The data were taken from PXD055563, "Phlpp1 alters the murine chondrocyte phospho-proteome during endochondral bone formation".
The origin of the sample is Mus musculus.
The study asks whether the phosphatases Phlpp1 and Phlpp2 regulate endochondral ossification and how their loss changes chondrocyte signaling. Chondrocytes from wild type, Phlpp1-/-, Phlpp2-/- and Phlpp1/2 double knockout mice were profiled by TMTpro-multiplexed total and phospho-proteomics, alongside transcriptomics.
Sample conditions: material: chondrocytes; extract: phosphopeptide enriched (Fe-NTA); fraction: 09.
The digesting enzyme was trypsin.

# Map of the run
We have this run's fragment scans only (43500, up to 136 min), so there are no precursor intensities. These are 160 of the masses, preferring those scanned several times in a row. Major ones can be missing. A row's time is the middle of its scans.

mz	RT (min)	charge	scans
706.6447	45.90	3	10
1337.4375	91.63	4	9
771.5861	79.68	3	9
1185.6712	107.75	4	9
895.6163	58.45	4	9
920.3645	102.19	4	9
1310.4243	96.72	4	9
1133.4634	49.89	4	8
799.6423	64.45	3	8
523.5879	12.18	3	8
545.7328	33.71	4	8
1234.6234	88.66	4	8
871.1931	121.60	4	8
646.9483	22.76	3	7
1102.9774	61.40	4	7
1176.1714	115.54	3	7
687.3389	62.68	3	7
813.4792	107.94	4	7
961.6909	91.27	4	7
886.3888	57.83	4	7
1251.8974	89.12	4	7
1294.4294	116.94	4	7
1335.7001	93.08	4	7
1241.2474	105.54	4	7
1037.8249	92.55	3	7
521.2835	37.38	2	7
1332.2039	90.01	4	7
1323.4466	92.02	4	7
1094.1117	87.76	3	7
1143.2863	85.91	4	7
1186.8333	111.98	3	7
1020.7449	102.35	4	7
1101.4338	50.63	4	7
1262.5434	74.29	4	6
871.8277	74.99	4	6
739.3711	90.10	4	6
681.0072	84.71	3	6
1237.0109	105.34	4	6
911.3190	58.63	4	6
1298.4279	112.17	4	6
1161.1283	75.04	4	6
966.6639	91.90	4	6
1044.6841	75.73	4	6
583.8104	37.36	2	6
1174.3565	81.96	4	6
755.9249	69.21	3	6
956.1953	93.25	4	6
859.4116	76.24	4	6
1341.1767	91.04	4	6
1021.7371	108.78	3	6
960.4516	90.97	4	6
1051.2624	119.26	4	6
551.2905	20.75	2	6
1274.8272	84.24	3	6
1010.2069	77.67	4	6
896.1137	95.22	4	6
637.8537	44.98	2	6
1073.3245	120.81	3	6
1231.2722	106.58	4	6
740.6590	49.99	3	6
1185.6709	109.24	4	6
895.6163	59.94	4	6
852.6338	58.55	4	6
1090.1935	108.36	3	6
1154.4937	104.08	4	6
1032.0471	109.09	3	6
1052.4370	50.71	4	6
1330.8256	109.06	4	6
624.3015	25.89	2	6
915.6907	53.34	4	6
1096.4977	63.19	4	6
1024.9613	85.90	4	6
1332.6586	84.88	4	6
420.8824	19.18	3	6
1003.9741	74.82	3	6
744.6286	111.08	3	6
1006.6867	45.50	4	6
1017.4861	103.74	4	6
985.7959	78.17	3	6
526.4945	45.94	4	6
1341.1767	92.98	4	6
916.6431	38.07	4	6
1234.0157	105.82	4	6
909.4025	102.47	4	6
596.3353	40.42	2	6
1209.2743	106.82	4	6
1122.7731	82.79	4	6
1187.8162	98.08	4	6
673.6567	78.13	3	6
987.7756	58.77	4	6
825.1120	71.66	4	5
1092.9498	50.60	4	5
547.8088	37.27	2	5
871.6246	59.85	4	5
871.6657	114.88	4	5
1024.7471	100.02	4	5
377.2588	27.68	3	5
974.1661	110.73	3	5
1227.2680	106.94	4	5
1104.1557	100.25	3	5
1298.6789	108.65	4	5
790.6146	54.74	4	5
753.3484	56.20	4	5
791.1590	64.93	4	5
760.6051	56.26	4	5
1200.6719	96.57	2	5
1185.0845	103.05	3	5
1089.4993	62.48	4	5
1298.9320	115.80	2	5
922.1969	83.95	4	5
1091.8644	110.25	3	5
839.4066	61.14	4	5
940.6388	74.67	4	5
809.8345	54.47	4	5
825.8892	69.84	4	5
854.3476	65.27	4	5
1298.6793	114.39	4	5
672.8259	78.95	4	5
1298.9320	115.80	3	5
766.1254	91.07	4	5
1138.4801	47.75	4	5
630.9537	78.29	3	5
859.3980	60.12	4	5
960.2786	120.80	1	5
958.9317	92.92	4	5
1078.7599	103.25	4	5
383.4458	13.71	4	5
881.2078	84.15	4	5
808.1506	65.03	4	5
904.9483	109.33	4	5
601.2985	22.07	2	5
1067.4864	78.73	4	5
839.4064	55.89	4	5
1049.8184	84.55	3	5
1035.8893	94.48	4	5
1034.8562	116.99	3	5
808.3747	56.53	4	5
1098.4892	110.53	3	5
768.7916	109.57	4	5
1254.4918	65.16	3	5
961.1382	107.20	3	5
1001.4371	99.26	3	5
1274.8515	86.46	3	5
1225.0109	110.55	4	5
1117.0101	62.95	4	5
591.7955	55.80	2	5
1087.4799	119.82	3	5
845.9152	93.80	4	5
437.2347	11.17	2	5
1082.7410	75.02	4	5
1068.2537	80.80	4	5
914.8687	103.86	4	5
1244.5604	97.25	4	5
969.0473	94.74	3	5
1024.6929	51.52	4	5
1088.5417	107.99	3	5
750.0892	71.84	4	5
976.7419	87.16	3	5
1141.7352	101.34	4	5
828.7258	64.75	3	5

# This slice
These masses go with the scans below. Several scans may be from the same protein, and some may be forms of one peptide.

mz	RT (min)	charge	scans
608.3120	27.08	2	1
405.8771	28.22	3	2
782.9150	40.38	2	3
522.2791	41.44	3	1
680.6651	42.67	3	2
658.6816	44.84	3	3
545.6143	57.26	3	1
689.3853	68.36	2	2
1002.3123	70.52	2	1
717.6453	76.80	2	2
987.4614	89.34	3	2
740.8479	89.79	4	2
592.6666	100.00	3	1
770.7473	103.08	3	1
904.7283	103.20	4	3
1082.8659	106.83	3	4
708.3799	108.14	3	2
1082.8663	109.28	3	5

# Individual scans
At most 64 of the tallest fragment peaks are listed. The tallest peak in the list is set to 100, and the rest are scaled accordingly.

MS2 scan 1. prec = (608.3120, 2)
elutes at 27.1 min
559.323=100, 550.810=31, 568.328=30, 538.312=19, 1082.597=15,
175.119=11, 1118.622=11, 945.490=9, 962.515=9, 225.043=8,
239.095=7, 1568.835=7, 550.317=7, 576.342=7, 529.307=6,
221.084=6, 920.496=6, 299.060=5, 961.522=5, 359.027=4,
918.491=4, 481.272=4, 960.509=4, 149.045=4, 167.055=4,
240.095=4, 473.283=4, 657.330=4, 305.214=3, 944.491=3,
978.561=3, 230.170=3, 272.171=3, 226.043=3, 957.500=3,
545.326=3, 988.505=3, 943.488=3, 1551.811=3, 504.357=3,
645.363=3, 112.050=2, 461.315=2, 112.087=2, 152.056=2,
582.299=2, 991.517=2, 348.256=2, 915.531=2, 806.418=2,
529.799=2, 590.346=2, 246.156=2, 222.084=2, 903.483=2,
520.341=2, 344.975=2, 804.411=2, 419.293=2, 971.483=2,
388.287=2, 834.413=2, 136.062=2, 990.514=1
First choice: [TMTpro]-RDS[Phospho]LNAR
Confidence in the match: 98%
Protein: Synaptotagmin-like protein 2 (Sytl2, Q99N50)
Interpreted peaks: y1 (175.119), y2 (246.156), y4 (473.283), b1 (461.315), b2 (576.342), y6-H3PO4 (657.330), b3-H3PO4 (645.363), prec-H3PO4(2+) (559.323), imm R-NH3 (112.087), whole tag (305.214)

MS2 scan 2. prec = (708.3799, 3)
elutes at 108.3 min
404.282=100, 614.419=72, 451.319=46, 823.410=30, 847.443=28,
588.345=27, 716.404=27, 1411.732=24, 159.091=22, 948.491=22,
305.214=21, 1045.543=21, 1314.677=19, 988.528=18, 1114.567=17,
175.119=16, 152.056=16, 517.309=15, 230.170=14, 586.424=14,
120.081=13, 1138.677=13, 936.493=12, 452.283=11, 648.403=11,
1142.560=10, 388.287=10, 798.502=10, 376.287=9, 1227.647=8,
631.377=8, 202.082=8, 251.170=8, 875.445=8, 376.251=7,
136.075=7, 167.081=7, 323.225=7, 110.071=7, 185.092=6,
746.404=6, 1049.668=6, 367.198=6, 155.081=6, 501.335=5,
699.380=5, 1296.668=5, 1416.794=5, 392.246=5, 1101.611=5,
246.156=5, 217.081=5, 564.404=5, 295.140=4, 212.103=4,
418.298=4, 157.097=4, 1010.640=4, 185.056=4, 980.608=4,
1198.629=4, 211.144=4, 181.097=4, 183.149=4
First choice: [TMTpro]-VPLPSLS[Phospho]PTMQAGTIAR
Confidence in the match: 99%
Protein: Dihydrolipoyllysine-residue acetyltransferase component of pyruvate dehydrogenase complex, mitochondrial (Dlat, Q8BMF4)
Interpreted peaks: y1 (175.119), y2 (246.156), y5 (517.309), y6 (588.345), y7 (716.404), y8 (847.443), y9 (948.491), y10 (1045.543), b1 (404.282), b2 (501.335), b3 (614.419), b5 (798.502), y7-NH3 (699.380), y11-H3PO4 (1114.567), y12-H3PO4 (1227.647), y13-H3PO4 (1314.677), y14-H3PO4 (1411.732), b7-H3PO4 (980.608), a1 (376.287), a3 (586.424), internal PS-CO (157.097), internal PS-H2O (167.081), internal PL-CO (183.149), internal PS (185.092), internal PL (211.144), whole tag (305.214)

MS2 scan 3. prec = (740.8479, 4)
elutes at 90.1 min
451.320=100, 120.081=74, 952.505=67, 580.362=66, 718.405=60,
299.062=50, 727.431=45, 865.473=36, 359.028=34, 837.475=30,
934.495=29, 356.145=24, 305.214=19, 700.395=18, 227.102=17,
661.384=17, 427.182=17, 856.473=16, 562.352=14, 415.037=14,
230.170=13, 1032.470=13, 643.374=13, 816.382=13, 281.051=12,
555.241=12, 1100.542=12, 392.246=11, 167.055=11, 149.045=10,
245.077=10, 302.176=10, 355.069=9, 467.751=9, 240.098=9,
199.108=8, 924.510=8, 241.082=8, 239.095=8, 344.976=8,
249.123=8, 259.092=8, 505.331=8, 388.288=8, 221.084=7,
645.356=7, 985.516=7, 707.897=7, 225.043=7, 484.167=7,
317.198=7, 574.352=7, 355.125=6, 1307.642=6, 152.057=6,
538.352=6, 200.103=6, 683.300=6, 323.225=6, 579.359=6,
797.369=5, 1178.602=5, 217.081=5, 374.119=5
First choice: [TMTpro]-SLS[Phospho]SGFSPEEAQQQDEEFEK[TMTpro]
Confidence in the match: 80%
Close rivals: [TMTpro]-SLSS[Phospho]GFSPEEAQQQDEEFEK[TMTpro] (prob. 20%)
The fragments leave the site open.
Protein: 182 kDa tankyrase-1-binding protein (Tnks1bp1, P58871)
Interpreted peaks for the leading candidate: y1 (451.320), y2 (580.362), y3 (727.431), y4 (856.473), y5 (985.516), y6 (1100.542), b1 (392.246), b2 (505.331), b5 (816.382), y2-H2O (562.352), b3-H3PO4 (574.352), b4-H3PO4 (661.384), b5-H3PO4 (718.405), b6-H3PO4 (865.473), b7-H3PO4 (952.505), b7-H2O (1032.470), b9-H3PO4 (1178.602), b10-H3PO4 (1307.642), internal PE-CO (199.108), internal AQ (200.103), internal DE-CO (217.081), internal PE (227.102), internal EE-H2O (241.082), internal DE (245.077), internal EE (259.092), internal PEE (356.145), internal DEE (374.119), internal PEEA (427.182), internal PEEAQ (555.241), internal PEEAQQ (683.300), imm F (120.081), whole tag (305.214)

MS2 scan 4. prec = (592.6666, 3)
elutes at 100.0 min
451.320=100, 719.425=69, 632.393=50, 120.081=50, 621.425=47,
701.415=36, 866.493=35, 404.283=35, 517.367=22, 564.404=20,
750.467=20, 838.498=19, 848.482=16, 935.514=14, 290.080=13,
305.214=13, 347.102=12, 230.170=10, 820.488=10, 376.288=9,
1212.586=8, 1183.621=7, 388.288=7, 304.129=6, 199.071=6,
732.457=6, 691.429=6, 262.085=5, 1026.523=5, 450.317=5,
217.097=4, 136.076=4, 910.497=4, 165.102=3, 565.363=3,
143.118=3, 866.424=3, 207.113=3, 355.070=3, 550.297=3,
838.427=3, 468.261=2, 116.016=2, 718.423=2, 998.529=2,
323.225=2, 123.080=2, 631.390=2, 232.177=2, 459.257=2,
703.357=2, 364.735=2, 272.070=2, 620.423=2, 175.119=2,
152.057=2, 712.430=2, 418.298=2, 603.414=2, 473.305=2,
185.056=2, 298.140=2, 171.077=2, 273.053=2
First choice: [TMTpro]-VLDSFC[Carbamidomethyl]EGLK[TMTpro]
Confidence in the match: 99%
Protein: Hemoglobin fetal subunit beta (P02081, Bos taurus) (or a close relative), a common contaminant
Interpreted peaks: y1 (451.320), y2 (564.404), y3 (621.425), y4 (750.467), y5 (910.497), b1 (404.283), b2 (517.367), b3 (632.393), b4 (719.425), b5 (866.493), b6 (1026.523), b8 (1212.586), y3-H2O (603.414), y4-H2O (732.457), b4-H2O (701.415), b5-H2O (848.482), a1 (376.288), a4 (691.429), a5 (838.498), a6 (998.529), internal C[Carbamidomethyl]E-CO (262.085), internal C[Carbamidomethyl]E-H2O (272.070), internal C[Carbamidomethyl]E (290.080), internal C[Carbamidomethyl]EG (347.102), imm F (120.081), whole tag (305.214)

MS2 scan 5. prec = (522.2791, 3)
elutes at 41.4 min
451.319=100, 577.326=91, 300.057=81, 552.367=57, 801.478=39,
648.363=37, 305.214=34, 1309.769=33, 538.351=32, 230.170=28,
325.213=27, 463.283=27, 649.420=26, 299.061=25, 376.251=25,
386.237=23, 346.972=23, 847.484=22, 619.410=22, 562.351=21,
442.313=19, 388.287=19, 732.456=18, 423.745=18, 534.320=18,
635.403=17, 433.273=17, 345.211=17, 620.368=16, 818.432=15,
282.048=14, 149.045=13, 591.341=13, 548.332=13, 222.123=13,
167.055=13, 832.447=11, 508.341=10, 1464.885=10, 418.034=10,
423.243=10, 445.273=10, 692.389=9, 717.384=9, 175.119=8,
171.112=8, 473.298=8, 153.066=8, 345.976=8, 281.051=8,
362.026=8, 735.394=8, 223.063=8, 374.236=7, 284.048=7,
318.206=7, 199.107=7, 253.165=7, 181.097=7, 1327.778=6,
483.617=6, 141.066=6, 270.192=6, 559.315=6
First choice: [TMTpro]-ASNAST[Phospho]PTK[TMTpro]
Confidence in the match: 98%
Protein: Cyclin-dependent kinase 13 (Cdk13, Q69ZA1)
Interpreted peaks: y1 (451.319), y2 (552.367), y3 (649.420), y3(2+) (325.213), b1 (376.251), b2 (463.283), b3 (577.326), b4 (648.363), b5 (735.394), y4-H3PO4 (732.456), b2-H2O (445.273), b3-H2O (559.315), b5-H2O (717.384), b6-H3PO4 (818.432), a4 (620.368), whole tag (305.214)

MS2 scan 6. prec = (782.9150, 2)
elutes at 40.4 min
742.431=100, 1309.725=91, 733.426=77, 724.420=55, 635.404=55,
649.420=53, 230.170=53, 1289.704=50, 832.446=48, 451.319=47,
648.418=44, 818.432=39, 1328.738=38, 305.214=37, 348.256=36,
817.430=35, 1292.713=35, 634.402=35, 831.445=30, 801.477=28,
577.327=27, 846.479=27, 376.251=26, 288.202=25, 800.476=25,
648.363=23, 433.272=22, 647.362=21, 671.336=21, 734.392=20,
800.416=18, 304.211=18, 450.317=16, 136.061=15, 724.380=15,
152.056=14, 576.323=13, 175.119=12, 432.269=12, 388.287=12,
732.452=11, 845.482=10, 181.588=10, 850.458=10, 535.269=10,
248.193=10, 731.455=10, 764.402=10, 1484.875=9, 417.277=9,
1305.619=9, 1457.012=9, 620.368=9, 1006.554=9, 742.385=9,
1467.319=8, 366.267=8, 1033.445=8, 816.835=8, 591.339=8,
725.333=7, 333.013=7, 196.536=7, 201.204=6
The same neutral mass as scan 5, at another charge. Recurring here: that scan's b1, b3, b4, y1 and y3.
First choice: [TMTpro]-ASNAST[Phospho]PTK[TMTpro]
Confidence in the match: 85%
Close rivals: [TMTpro]-ASNAS[Phospho]TPTK[TMTpro] (prob. 10%)
The fragments leave the site open.
Protein: Cyclin-dependent kinase 13 (Cdk13, Q69ZA1)
Interpreted peaks for the leading candidate: y1 (451.319), y3 (649.420), b1 (376.251), b3 (577.327), b4 (648.363), y4-H3PO4 (732.452), b6-H3PO4 (818.432), a1 (348.256), a4 (620.368), whole tag (305.214)

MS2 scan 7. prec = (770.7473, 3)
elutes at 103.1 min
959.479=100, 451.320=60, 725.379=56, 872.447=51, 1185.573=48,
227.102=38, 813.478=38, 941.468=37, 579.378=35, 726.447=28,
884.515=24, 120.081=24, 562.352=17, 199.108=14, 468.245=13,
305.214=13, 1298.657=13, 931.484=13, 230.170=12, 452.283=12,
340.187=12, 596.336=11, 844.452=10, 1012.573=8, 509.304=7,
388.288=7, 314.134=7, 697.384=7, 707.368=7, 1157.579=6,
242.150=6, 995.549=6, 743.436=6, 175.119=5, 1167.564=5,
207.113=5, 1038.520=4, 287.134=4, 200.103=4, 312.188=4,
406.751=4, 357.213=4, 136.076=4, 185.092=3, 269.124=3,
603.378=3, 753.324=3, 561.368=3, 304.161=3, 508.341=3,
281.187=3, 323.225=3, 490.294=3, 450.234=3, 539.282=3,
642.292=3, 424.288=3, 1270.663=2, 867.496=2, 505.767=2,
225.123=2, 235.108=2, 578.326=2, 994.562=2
First choice: [TMTpro]-FGSEFSPELQASFQK[TMTpro]
Confidence in the match: 99%
Protein: Hemoglobin fetal subunit beta (P02081, Bos taurus) (or a close relative), a common contaminant
Interpreted peaks: y1 (451.320), y2 (579.378), y3 (726.447), y4 (813.478), y5 (884.515), y6 (1012.573), b1 (452.283), b2 (509.304), b3 (596.336), b4 (725.379), b5 (872.447), b6 (959.479), b8 (1185.573), b9 (1298.657), y2-H2O (561.368), y2-NH3 (562.352), y5-NH3 (867.496), y6-H2O (994.562), y6-NH3 (995.549), b3-H2O (578.326), b4-H2O (707.368), b6-H2O (941.468), b7-H2O (1038.520), b8-H2O (1167.564), a1 (424.288), a4 (697.384), a5 (844.452), a6 (931.484), a8 (1157.579), a9 (1270.663), internal SP (185.092), internal PE-CO (199.108), internal QA (200.103), internal FS-CO (207.113), internal PE (227.102), internal FS (235.108), internal LQ (242.150), internal QAS-H2O (269.124), internal QAS (287.134), internal SPE (314.134), internal PEL (340.187), internal PELQ (468.245), internal PELQA (539.282), imm F (120.081), whole tag (305.214)

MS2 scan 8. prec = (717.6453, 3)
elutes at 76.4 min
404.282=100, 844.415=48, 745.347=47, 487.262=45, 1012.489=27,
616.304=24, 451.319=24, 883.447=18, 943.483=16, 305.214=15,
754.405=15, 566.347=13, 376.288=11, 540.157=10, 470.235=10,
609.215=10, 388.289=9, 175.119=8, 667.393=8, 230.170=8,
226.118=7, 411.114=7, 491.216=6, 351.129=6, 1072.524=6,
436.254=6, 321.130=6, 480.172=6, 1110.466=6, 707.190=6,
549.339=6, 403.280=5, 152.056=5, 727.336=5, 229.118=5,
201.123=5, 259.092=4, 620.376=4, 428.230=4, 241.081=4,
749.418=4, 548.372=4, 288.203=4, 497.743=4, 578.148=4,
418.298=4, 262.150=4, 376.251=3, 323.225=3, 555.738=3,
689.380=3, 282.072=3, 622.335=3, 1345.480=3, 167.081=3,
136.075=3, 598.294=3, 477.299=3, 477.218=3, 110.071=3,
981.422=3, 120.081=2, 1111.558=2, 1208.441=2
First choice: [TMTpro]-VPS[Phospho]S[Phospho]DEEVVEEPQSR
Confidence in the match: 99%
Protein: 182 kDa tankyrase-1-binding protein (Tnks1bp1, P58871)
Interpreted peaks: y1 (175.119), y2 (262.150), y4 (487.262), y5 (616.304), y6 (745.347), y7 (844.415), y8 (943.483), y9 (1072.524), b1 (404.282), b7 (1208.441), y4-NH3 (470.235), y5-H2O (598.294), y6-H2O (727.336), b6-H3PO4 (981.422), b7-H3PO4 (1110.466), a1 (376.288), internal EV-CO (201.123), internal PQ (226.118), internal EV (229.118), internal EE-H2O (241.081), internal EE (259.092), whole tag (305.214)

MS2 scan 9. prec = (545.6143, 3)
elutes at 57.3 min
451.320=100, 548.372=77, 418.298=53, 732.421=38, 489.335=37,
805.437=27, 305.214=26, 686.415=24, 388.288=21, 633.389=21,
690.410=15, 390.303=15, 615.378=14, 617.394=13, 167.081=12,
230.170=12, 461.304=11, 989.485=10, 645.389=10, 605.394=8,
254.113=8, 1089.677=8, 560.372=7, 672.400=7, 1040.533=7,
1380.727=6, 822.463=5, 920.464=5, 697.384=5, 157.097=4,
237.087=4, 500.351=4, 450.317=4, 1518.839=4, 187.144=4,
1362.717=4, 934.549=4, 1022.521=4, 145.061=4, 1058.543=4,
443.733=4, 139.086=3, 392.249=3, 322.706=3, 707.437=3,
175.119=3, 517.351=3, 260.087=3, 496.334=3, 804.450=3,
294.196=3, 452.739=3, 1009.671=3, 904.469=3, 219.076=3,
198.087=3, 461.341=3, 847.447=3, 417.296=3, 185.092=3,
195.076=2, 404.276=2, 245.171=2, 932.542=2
First choice: [TMTpro]-LAGSGDDS[Phospho]PK[TMTpro]
Confidence in the match: 99%
Protein: Phostensin (Ppp1r18, Q8BQ30)
Interpreted peaks: y1 (451.320), y2 (548.372), b1 (418.298), b2 (489.335), b4 (633.389), b5 (690.410), b6 (805.437), b7 (920.464), y3-H3PO4 (617.394), y4-H3PO4 (732.421), y5-H3PO4 (847.447), y6-H3PO4 (904.469), y6-H3PO4(2+) (452.739), b4-H2O (615.378), b5-H2O (672.400), b8-H3PO4 (989.485), a1 (390.303), a2 (461.341), a4 (605.394), internal GS (145.061), internal SGD (260.087), whole tag (305.214)

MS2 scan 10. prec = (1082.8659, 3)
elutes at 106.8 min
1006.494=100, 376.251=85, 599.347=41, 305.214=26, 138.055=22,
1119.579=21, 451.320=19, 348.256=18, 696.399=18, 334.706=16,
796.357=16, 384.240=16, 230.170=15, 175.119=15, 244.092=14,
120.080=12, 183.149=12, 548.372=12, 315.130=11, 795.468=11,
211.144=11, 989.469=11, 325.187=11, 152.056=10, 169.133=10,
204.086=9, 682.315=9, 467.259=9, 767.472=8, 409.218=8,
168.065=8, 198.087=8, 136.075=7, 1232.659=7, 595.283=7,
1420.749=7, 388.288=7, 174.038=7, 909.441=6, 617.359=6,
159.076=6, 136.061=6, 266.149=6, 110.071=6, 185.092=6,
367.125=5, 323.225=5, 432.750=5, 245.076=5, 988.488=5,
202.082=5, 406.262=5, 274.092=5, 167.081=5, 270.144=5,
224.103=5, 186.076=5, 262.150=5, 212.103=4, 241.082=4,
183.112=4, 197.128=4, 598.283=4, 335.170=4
First choice: [TMTpro]-APGS[Phospho]PVSSLSADQASSSTLLPLNSGEFSR
Confidence in the match: 65%
Close rivals: [TMTpro]-APGSPVS[Phospho]SLSADQASSSTLLPLNSGEFSR (prob. 25%); [TMTpro]-APGSPVSS[Phospho]LSADQASSSTLLPLNSGEFSR (prob. 5%)
The fragments leave the site open.
Protein: Tether containing UBX domain for GLUT4 (Aspscr1, Q8VBT9)
Interpreted peaks for the leading candidate: y1 (175.119), y2 (262.150), y3 (409.218), y5 (595.283), y6 (682.315), y7 (796.357), y8 (909.441), y9 (1006.494), y10 (1119.579), y11 (1232.659), y13 (1420.749), b1 (376.251), y9-H2O (988.488), y9-NH3 (989.469), b4-H3PO4 (599.347), b5-H3PO4 (696.399), b6-H3PO4 (795.468), a1 (348.256), internal SA (159.076), internal PV-CO (169.133), internal LP-CO (183.149), internal PV (197.128), internal NS (202.082), internal LP (211.144), internal DQ (244.092), internal ADQ (315.130), internal PLN (325.187), internal PLNSGE (598.283), imm F (120.080), whole tag (305.214)

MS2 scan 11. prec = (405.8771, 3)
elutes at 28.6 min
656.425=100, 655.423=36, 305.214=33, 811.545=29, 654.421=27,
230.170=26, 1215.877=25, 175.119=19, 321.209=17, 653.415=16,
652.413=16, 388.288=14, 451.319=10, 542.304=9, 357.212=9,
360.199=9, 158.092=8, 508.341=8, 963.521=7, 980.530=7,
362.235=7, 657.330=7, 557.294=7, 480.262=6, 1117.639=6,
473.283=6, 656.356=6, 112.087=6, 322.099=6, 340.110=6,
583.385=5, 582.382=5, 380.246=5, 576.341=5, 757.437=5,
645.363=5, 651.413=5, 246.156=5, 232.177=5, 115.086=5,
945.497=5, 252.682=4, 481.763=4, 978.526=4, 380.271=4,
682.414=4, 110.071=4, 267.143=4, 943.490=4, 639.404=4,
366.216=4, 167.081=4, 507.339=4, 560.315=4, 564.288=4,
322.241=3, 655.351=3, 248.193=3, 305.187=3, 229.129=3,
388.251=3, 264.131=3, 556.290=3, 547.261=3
The same neutral mass as scan 1, in a different charge state, but 2 min later. Recurring here: that scan's b2, y1, y2 and y4.
First choice: [TMTpro]-RDS[Phospho]LNAR
Confidence in the match: 90%
Protein: Synaptotagmin-like protein 2 (Sytl2, Q99N50)
Interpreted peaks: y1 (175.119), y2 (246.156), y3 (360.199), y4 (473.283), b2 (576.341), y1-NH3 (158.092), y2-NH3 (229.129), y5-H3PO4 (542.304), y6-H3PO4 (657.330), b3-H3PO4 (645.363), imm R-NH3 (112.087), whole tag (305.214)

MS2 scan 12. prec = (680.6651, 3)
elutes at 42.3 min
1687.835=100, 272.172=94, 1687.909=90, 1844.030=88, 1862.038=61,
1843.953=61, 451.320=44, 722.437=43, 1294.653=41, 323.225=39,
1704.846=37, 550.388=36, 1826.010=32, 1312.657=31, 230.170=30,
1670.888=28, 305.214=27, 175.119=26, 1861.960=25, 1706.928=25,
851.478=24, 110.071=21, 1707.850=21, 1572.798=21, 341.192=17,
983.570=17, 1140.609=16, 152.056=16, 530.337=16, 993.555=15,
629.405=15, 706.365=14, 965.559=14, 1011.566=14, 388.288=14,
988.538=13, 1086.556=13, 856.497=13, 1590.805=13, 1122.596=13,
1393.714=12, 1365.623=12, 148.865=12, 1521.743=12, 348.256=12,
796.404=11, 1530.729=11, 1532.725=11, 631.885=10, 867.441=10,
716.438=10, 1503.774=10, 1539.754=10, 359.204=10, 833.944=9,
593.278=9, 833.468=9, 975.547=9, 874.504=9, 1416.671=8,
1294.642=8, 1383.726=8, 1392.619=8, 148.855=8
First choice: [TMTpro]-RS[Phospho]VSAS[Phospho]HEGDVK[TMTpro]
Confidence in the match: 90%
Close rivals: [TMTpro]-RS[Phospho]VS[Phospho]ASHEGDVK[TMTpro] (prob. 10%)
The fragments leave the site open.
Protein: Delta(14)-sterol reductase LBR (Lbr, Q3U9G9)
Interpreted peaks for the leading candidate: y1 (451.320), y2 (550.388), y4 (722.437), y5 (851.478), y6 (988.538), y5-H2O (833.468), b2-H3PO4 (530.337), b3-H3PO4 (629.405), b4-H3PO4 (716.438), b4-H2O (796.404), b5-H2O (867.441), b10-H3PO4 (1392.619), imm H (110.071), whole tag (305.214)

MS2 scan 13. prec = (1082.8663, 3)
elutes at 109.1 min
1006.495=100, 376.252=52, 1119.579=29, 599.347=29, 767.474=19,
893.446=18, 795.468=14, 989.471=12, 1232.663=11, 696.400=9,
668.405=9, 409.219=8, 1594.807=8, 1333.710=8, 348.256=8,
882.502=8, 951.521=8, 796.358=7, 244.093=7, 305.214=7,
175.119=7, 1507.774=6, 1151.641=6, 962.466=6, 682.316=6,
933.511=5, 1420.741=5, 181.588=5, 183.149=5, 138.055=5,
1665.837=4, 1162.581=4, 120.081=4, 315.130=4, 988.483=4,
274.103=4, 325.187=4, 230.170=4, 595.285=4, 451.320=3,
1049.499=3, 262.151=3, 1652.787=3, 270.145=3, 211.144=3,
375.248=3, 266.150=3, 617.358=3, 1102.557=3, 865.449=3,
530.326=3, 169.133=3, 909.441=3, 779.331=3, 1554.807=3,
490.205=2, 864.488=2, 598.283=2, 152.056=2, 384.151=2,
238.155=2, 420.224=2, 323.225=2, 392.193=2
First choice: [TMTpro]-APGS[Phospho]PVSSLSADQASSSTLLPLNSGEFSR
Confidence in the match: 99%
Protein: Tether containing UBX domain for GLUT4 (Aspscr1, Q8VBT9)
Interpreted peaks: y1 (175.119), y2 (262.151), y3 (409.219), y5 (595.285), y6 (682.316), y7 (796.358), y8 (909.441), y9 (1006.495), y10 (1119.579), y11 (1232.663), y12 (1333.710), y13 (1420.741), y14 (1507.774), y15 (1594.807), y16 (1665.837), b1 (376.252), b3 (530.326), b6 (893.446), b14 (1652.787), y3-NH3 (392.193), y7-NH3 (779.331), y9-H2O (988.483), y9-NH3 (989.471), y10-NH3 (1102.557), b4-H3PO4 (599.347), b5-H3PO4 (696.400), b6-H3PO4 (795.468), b7-H3PO4 (882.502), b7-H2O (962.466), b8-H2O (1049.499), b9-H2O (1162.581), b14-H3PO4 (1554.807), a1 (348.256), a6 (865.449), internal LP-CO (183.149), internal LP (211.144), internal DQ (244.093), internal SAD (274.103), internal ADQ (315.130), internal PLN (325.187), internal PLNSGE (598.283), imm F (120.081), whole tag (305.214)

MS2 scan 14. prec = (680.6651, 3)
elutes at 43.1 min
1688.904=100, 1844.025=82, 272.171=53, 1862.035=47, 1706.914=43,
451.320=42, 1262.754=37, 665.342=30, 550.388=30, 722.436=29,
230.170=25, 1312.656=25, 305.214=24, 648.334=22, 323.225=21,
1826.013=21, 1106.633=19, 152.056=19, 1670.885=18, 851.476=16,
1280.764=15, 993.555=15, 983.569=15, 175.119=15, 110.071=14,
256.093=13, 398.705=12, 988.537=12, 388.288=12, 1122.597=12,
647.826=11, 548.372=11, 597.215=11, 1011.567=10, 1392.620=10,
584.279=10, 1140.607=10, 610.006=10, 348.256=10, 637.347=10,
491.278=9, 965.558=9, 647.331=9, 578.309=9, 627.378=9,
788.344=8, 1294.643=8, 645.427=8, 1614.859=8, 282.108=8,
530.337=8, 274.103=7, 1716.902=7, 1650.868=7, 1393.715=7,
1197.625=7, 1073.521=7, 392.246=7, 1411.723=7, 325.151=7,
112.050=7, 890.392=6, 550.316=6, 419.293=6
The same precursor as scan 12. A modification may sit on another residue here, which would move the fragments between the two sites. The peaks in common include that scan's y1, y2, y4, y5 and y6.
First choice: [TMTpro]-RS[Phospho]VS[Phospho]ASHEGDVK[TMTpro]
Confidence in the match: 95%
Protein: Delta(14)-sterol reductase LBR (Lbr, Q3U9G9)
Interpreted peaks: y1 (451.320), y2 (550.388), y4 (722.436), y5 (851.476), y6 (988.537), b2-H3PO4 (530.337), b4-H3PO4(2+) (398.705), b10-H3PO4 (1392.620), imm H (110.071), whole tag (305.214)

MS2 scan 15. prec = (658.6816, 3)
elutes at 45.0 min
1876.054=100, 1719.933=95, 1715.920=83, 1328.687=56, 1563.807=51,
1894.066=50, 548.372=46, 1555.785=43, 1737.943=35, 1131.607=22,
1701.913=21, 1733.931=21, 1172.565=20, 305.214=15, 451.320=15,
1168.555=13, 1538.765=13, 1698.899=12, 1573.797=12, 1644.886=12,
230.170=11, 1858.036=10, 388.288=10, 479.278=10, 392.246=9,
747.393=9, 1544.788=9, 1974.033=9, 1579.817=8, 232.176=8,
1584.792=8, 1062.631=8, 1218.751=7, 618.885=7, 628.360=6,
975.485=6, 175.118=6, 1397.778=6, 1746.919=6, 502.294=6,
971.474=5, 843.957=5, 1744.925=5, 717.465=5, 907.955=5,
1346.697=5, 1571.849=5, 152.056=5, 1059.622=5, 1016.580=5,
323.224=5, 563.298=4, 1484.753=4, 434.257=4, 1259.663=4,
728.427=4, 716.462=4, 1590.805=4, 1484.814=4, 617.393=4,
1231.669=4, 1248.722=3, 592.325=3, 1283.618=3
First choice: [TMTpro]-SSPGNLRDQS[Phospho]PK[TMTpro]
Confidence in the match: 99%
Protein: Phostensin (Ppp1r18, Q8BQ30)
Interpreted peaks: y1 (451.320), y2 (548.372), b1 (392.246), b2 (479.278), b5 (747.393), b7 (1016.580), b8 (1131.607), b9 (1259.663), y3-H3PO4 (617.393), y10-H3PO4 (1397.778), y11-H3PO4 (1484.814), b10-H3PO4 (1328.687), a9 (1231.669), prec (1974.033), whole tag (305.214)

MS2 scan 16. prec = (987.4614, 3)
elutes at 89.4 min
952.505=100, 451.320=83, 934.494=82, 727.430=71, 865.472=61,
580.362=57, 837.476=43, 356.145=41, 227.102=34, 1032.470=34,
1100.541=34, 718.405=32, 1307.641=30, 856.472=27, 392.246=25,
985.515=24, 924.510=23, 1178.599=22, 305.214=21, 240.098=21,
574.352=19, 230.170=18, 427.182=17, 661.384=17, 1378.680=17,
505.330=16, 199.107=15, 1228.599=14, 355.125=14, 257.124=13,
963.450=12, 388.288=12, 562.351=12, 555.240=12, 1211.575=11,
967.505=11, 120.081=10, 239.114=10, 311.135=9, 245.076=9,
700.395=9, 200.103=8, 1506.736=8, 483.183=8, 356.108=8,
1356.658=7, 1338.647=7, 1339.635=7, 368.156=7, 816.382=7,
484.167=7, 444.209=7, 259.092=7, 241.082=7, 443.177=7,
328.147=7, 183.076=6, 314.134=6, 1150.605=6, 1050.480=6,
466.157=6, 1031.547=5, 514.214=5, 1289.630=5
First choice: [TMTpro]-SLS[Phospho]SGFSPEEAQQQDEEFEK[TMTpro]
Confidence in the match: 80%
Close rivals: [TMTpro]-SLSS[Phospho]GFSPEEAQQQDEEFEK[TMTpro] (prob. 20%)
The fragments leave the site open.
Protein: 182 kDa tankyrase-1-binding protein (Tnks1bp1, P58871)
Interpreted peaks for the leading candidate: y1 (451.320), y2 (580.362), y3 (727.430), y4 (856.472), y5 (985.515), y6 (1100.541), y7 (1228.599), y8 (1356.658), b1 (392.246), b2 (505.330), b5 (816.382), b6 (963.450), b7 (1050.480), y2-H2O (562.351), y5-H2O (967.505), y7-NH3 (1211.575), y8-H2O (1338.647), y8-NH3 (1339.635), b3-H3PO4 (574.352), b4-H3PO4 (661.384), b5-H3PO4 (718.405), b6-H3PO4 (865.472), b7-H3PO4 (952.505), b7-H2O (1032.470), b9-H3PO4 (1178.599), b10-H3PO4 (1307.641), b11-H3PO4 (1378.680), b12-H3PO4 (1506.736), internal PE-CO (199.107), internal AQ (200.103), internal PE (227.102), internal EE-H2O (241.082), internal DE (245.076), internal QQ (257.124), internal EE (259.092), internal SPE (314.134), internal PEE (356.145), internal PEEA (427.182), internal SPEE (443.177), internal PEEAQ (555.240), imm F (120.081), whole tag (305.214)

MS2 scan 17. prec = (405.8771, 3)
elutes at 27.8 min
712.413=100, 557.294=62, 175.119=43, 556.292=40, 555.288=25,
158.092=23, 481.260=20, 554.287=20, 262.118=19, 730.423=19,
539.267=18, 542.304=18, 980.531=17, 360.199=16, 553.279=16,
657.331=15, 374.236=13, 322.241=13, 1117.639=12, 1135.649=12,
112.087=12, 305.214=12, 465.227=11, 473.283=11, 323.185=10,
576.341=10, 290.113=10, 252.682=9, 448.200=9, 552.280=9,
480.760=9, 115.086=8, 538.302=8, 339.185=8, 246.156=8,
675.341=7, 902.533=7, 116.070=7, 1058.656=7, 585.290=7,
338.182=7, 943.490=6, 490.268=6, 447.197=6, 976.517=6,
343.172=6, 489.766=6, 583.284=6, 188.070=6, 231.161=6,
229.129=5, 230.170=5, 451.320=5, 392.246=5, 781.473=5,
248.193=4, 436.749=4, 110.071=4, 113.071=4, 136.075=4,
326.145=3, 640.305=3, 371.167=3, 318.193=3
Same precursor as scan 11. The peaks in common include that scan's b2, y1, y2, y3 and y4.
First choice: [TMTpro]-RDS[Phospho]LNAR
Confidence in the match: 99%
Protein: Synaptotagmin-like protein 2 (Sytl2, Q99N50)
Interpreted peaks: y1 (175.119), y2 (246.156), y3 (360.199), y4 (473.283), b1(2+) (231.161), b2 (576.341), y1-NH3 (158.092), y2-NH3 (229.129), y3-NH3 (343.172), y5-H3PO4 (542.304), y6-H3PO4 (657.331), b3-H3PO4(2+) (323.185), b5-H3PO4(2+) (436.749), imm R-NH3 (112.087), whole tag (305.214)

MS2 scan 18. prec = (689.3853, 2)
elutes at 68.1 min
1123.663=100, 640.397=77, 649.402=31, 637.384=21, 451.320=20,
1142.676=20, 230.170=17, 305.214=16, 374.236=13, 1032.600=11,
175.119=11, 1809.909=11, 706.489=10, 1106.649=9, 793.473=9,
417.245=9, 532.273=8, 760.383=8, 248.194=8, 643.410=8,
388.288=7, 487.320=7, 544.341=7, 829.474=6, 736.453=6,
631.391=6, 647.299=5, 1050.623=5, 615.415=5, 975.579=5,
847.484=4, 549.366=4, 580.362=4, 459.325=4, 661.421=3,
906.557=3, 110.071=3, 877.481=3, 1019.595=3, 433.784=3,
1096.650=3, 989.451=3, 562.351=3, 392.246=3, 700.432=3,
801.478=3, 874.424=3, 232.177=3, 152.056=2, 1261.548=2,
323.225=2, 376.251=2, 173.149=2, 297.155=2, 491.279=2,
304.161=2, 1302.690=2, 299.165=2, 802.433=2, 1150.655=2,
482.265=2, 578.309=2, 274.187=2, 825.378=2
First choice: [TMTpro]-S[Phospho]LGVGEK[TMTpro]
Confidence in the match: 99%
Protein: 182 kDa tankyrase-1-binding protein (Tnks1bp1, P58871)
Interpreted peaks: y1 (451.320), y2 (580.362), y3 (637.384), y4 (736.453), y5 (793.473), y6 (906.557), y2-H2O (562.351), b2-H3PO4 (487.320), b3-H3PO4 (544.341), b4-H3PO4 (643.410), b5-H3PO4 (700.432), b6-H3PO4 (829.474), prec-H3PO4(2+) (640.397), whole tag (305.214)

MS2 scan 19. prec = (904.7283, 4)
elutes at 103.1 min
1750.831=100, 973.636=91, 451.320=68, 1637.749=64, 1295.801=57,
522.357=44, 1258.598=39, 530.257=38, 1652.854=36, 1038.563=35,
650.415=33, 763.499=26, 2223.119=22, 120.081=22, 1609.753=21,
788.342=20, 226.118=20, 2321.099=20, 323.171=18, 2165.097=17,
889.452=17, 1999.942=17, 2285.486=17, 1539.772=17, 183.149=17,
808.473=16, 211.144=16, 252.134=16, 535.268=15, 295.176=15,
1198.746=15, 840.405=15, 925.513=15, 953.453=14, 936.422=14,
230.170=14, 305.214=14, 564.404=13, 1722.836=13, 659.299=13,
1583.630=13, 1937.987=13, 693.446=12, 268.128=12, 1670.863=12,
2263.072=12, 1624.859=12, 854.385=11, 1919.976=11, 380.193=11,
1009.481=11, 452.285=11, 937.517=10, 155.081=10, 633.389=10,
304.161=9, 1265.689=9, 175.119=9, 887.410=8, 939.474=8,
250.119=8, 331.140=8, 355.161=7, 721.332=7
First choice: [TMTpro]-DDGESQPRS[Phospho]PALLPSTVEGPPGAPLLQAK[TMTpro]
Confidence in the match: 90%
Protein: 182 kDa tankyrase-1-binding protein (Tnks1bp1, P58871)
Interpreted peaks: y1 (451.320), y2 (522.357), y3 (650.415), y4 (763.499), y6 (973.636), y9 (1198.746), y10 (1295.801), b2 (535.268), b4 (721.332), b6 (936.422), b12 (1637.749), b13 (1750.831), b19 (2321.099), y3-NH3 (633.389), b9-H3PO4 (1258.598), b12-H3PO4 (1539.772), b13-H3PO4 (1652.854), b16-H3PO4 (1937.987), b16-H2O(2+) (1009.481), b19-H3PO4 (2223.119), a12 (1609.753), a13 (1722.836), internal GP (155.081), internal LP-CO (183.149), internal LP (211.144), internal QP (226.118), internal GPP (252.134), internal PPGA (323.171), internal PLLQ (452.285), whole tag (305.214)

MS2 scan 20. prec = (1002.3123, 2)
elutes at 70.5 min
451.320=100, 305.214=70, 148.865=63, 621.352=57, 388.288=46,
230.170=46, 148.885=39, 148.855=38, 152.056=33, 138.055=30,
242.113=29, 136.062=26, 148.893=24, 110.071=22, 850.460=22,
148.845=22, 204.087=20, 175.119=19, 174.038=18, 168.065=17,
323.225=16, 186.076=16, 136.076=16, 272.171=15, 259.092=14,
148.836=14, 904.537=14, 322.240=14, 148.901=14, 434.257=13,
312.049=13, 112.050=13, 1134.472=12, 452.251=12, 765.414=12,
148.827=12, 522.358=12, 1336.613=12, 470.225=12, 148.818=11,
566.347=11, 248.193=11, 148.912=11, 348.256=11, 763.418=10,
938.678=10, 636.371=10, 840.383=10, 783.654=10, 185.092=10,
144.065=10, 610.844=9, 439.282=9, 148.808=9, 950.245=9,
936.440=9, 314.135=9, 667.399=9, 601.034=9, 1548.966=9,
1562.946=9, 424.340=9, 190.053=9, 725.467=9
First choice: unknown

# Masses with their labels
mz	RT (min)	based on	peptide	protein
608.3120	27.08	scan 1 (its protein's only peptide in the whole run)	[TMTpro]-RDS[Phospho]LNAR	Sytl2 (rests on one peptide)
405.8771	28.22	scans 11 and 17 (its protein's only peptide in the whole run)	[TMTpro]-RDS[Phospho]LNAR	Sytl2 (rests on one peptide)
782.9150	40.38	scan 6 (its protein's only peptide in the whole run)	[TMTpro]-ASNAST[Phospho]PTK[TMTpro] (site uncertain)	Cdk13 (rests on one peptide)
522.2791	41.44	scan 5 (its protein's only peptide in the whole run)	[TMTpro]-ASNAST[Phospho]PTK[TMTpro]	Cdk13 (rests on one peptide)
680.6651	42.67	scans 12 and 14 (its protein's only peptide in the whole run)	[TMTpro]-RS[Phospho]VS[Phospho]ASHEGDVK[TMTpro]	Lbr (rests on one peptide)
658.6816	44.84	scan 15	[TMTpro]-SSPGNLRDQS[Phospho]PK[TMTpro]	Ppp1r18
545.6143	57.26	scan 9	[TMTpro]-LAGSGDDS[Phospho]PK[TMTpro]	Ppp1r18
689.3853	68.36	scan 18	[TMTpro]-S[Phospho]LGVGEK[TMTpro]	Tnks1bp1
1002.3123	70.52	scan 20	unlabelled	-
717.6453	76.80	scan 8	[TMTpro]-VPS[Phospho]S[Phospho]DEEVVEEPQSR	Tnks1bp1
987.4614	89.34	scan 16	[TMTpro]-SLS[Phospho]SGFSPEEAQQQDEEFEK[TMTpro] (site uncertain)	Tnks1bp1
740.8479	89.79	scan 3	[TMTpro]-SLS[Phospho]SGFSPEEAQQQDEEFEK[TMTpro] (site uncertain)	Tnks1bp1
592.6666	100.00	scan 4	[TMTpro]-VLDSFC[Carbamidomethyl]EGLK[TMTpro]	Hemoglobin fetal subunit beta (P02081) of Bos taurus (or a close relative), a contaminant
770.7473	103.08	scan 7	[TMTpro]-FGSEFSPELQASFQK[TMTpro]	Hemoglobin fetal subunit beta (P02081) of Bos taurus (or a close relative), a contaminant
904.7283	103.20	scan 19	[TMTpro]-DDGESQPRS[Phospho]PALLPSTVEGPPGAPLLQAK[TMTpro]	Tnks1bp1
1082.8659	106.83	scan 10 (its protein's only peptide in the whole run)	[TMTpro]-APGS[Phospho]PVSSLSADQASSSTLLPLNSGEFSR (site uncertain)	Aspscr1 (rests on one peptide)
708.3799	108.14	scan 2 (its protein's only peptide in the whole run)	[TMTpro]-VPLPSLS[Phospho]PTMQAGTIAR	Dlat (rests on one peptide)
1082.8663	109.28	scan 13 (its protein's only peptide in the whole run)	[TMTpro]-APGS[Phospho]PVSSLSADQASSSTLLPLNSGEFSR	Aspscr1 (rests on one peptide)

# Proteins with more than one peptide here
- Scans 3, 8, 16, 18 and 19: 4 peptides of 182 kDa tankyrase-1-binding protein (Tnks1bp1, P58871). These scans cover residues 560-588, 974-993, 1212-1218 and 1609-1623 of its 1720 residues.
- Scans 4 and 7: 2 peptides of Hemoglobin fetal subunit beta (P02081, Bos taurus), a common contaminant. These scans cover residues 66-75 and 117-131 of its 145 residues.
- Scans 9 and 15: 2 peptides of Phostensin (Ppp1r18, Q8BQ30). These scans cover residues 125-136 and 205-214 of its 594 residues.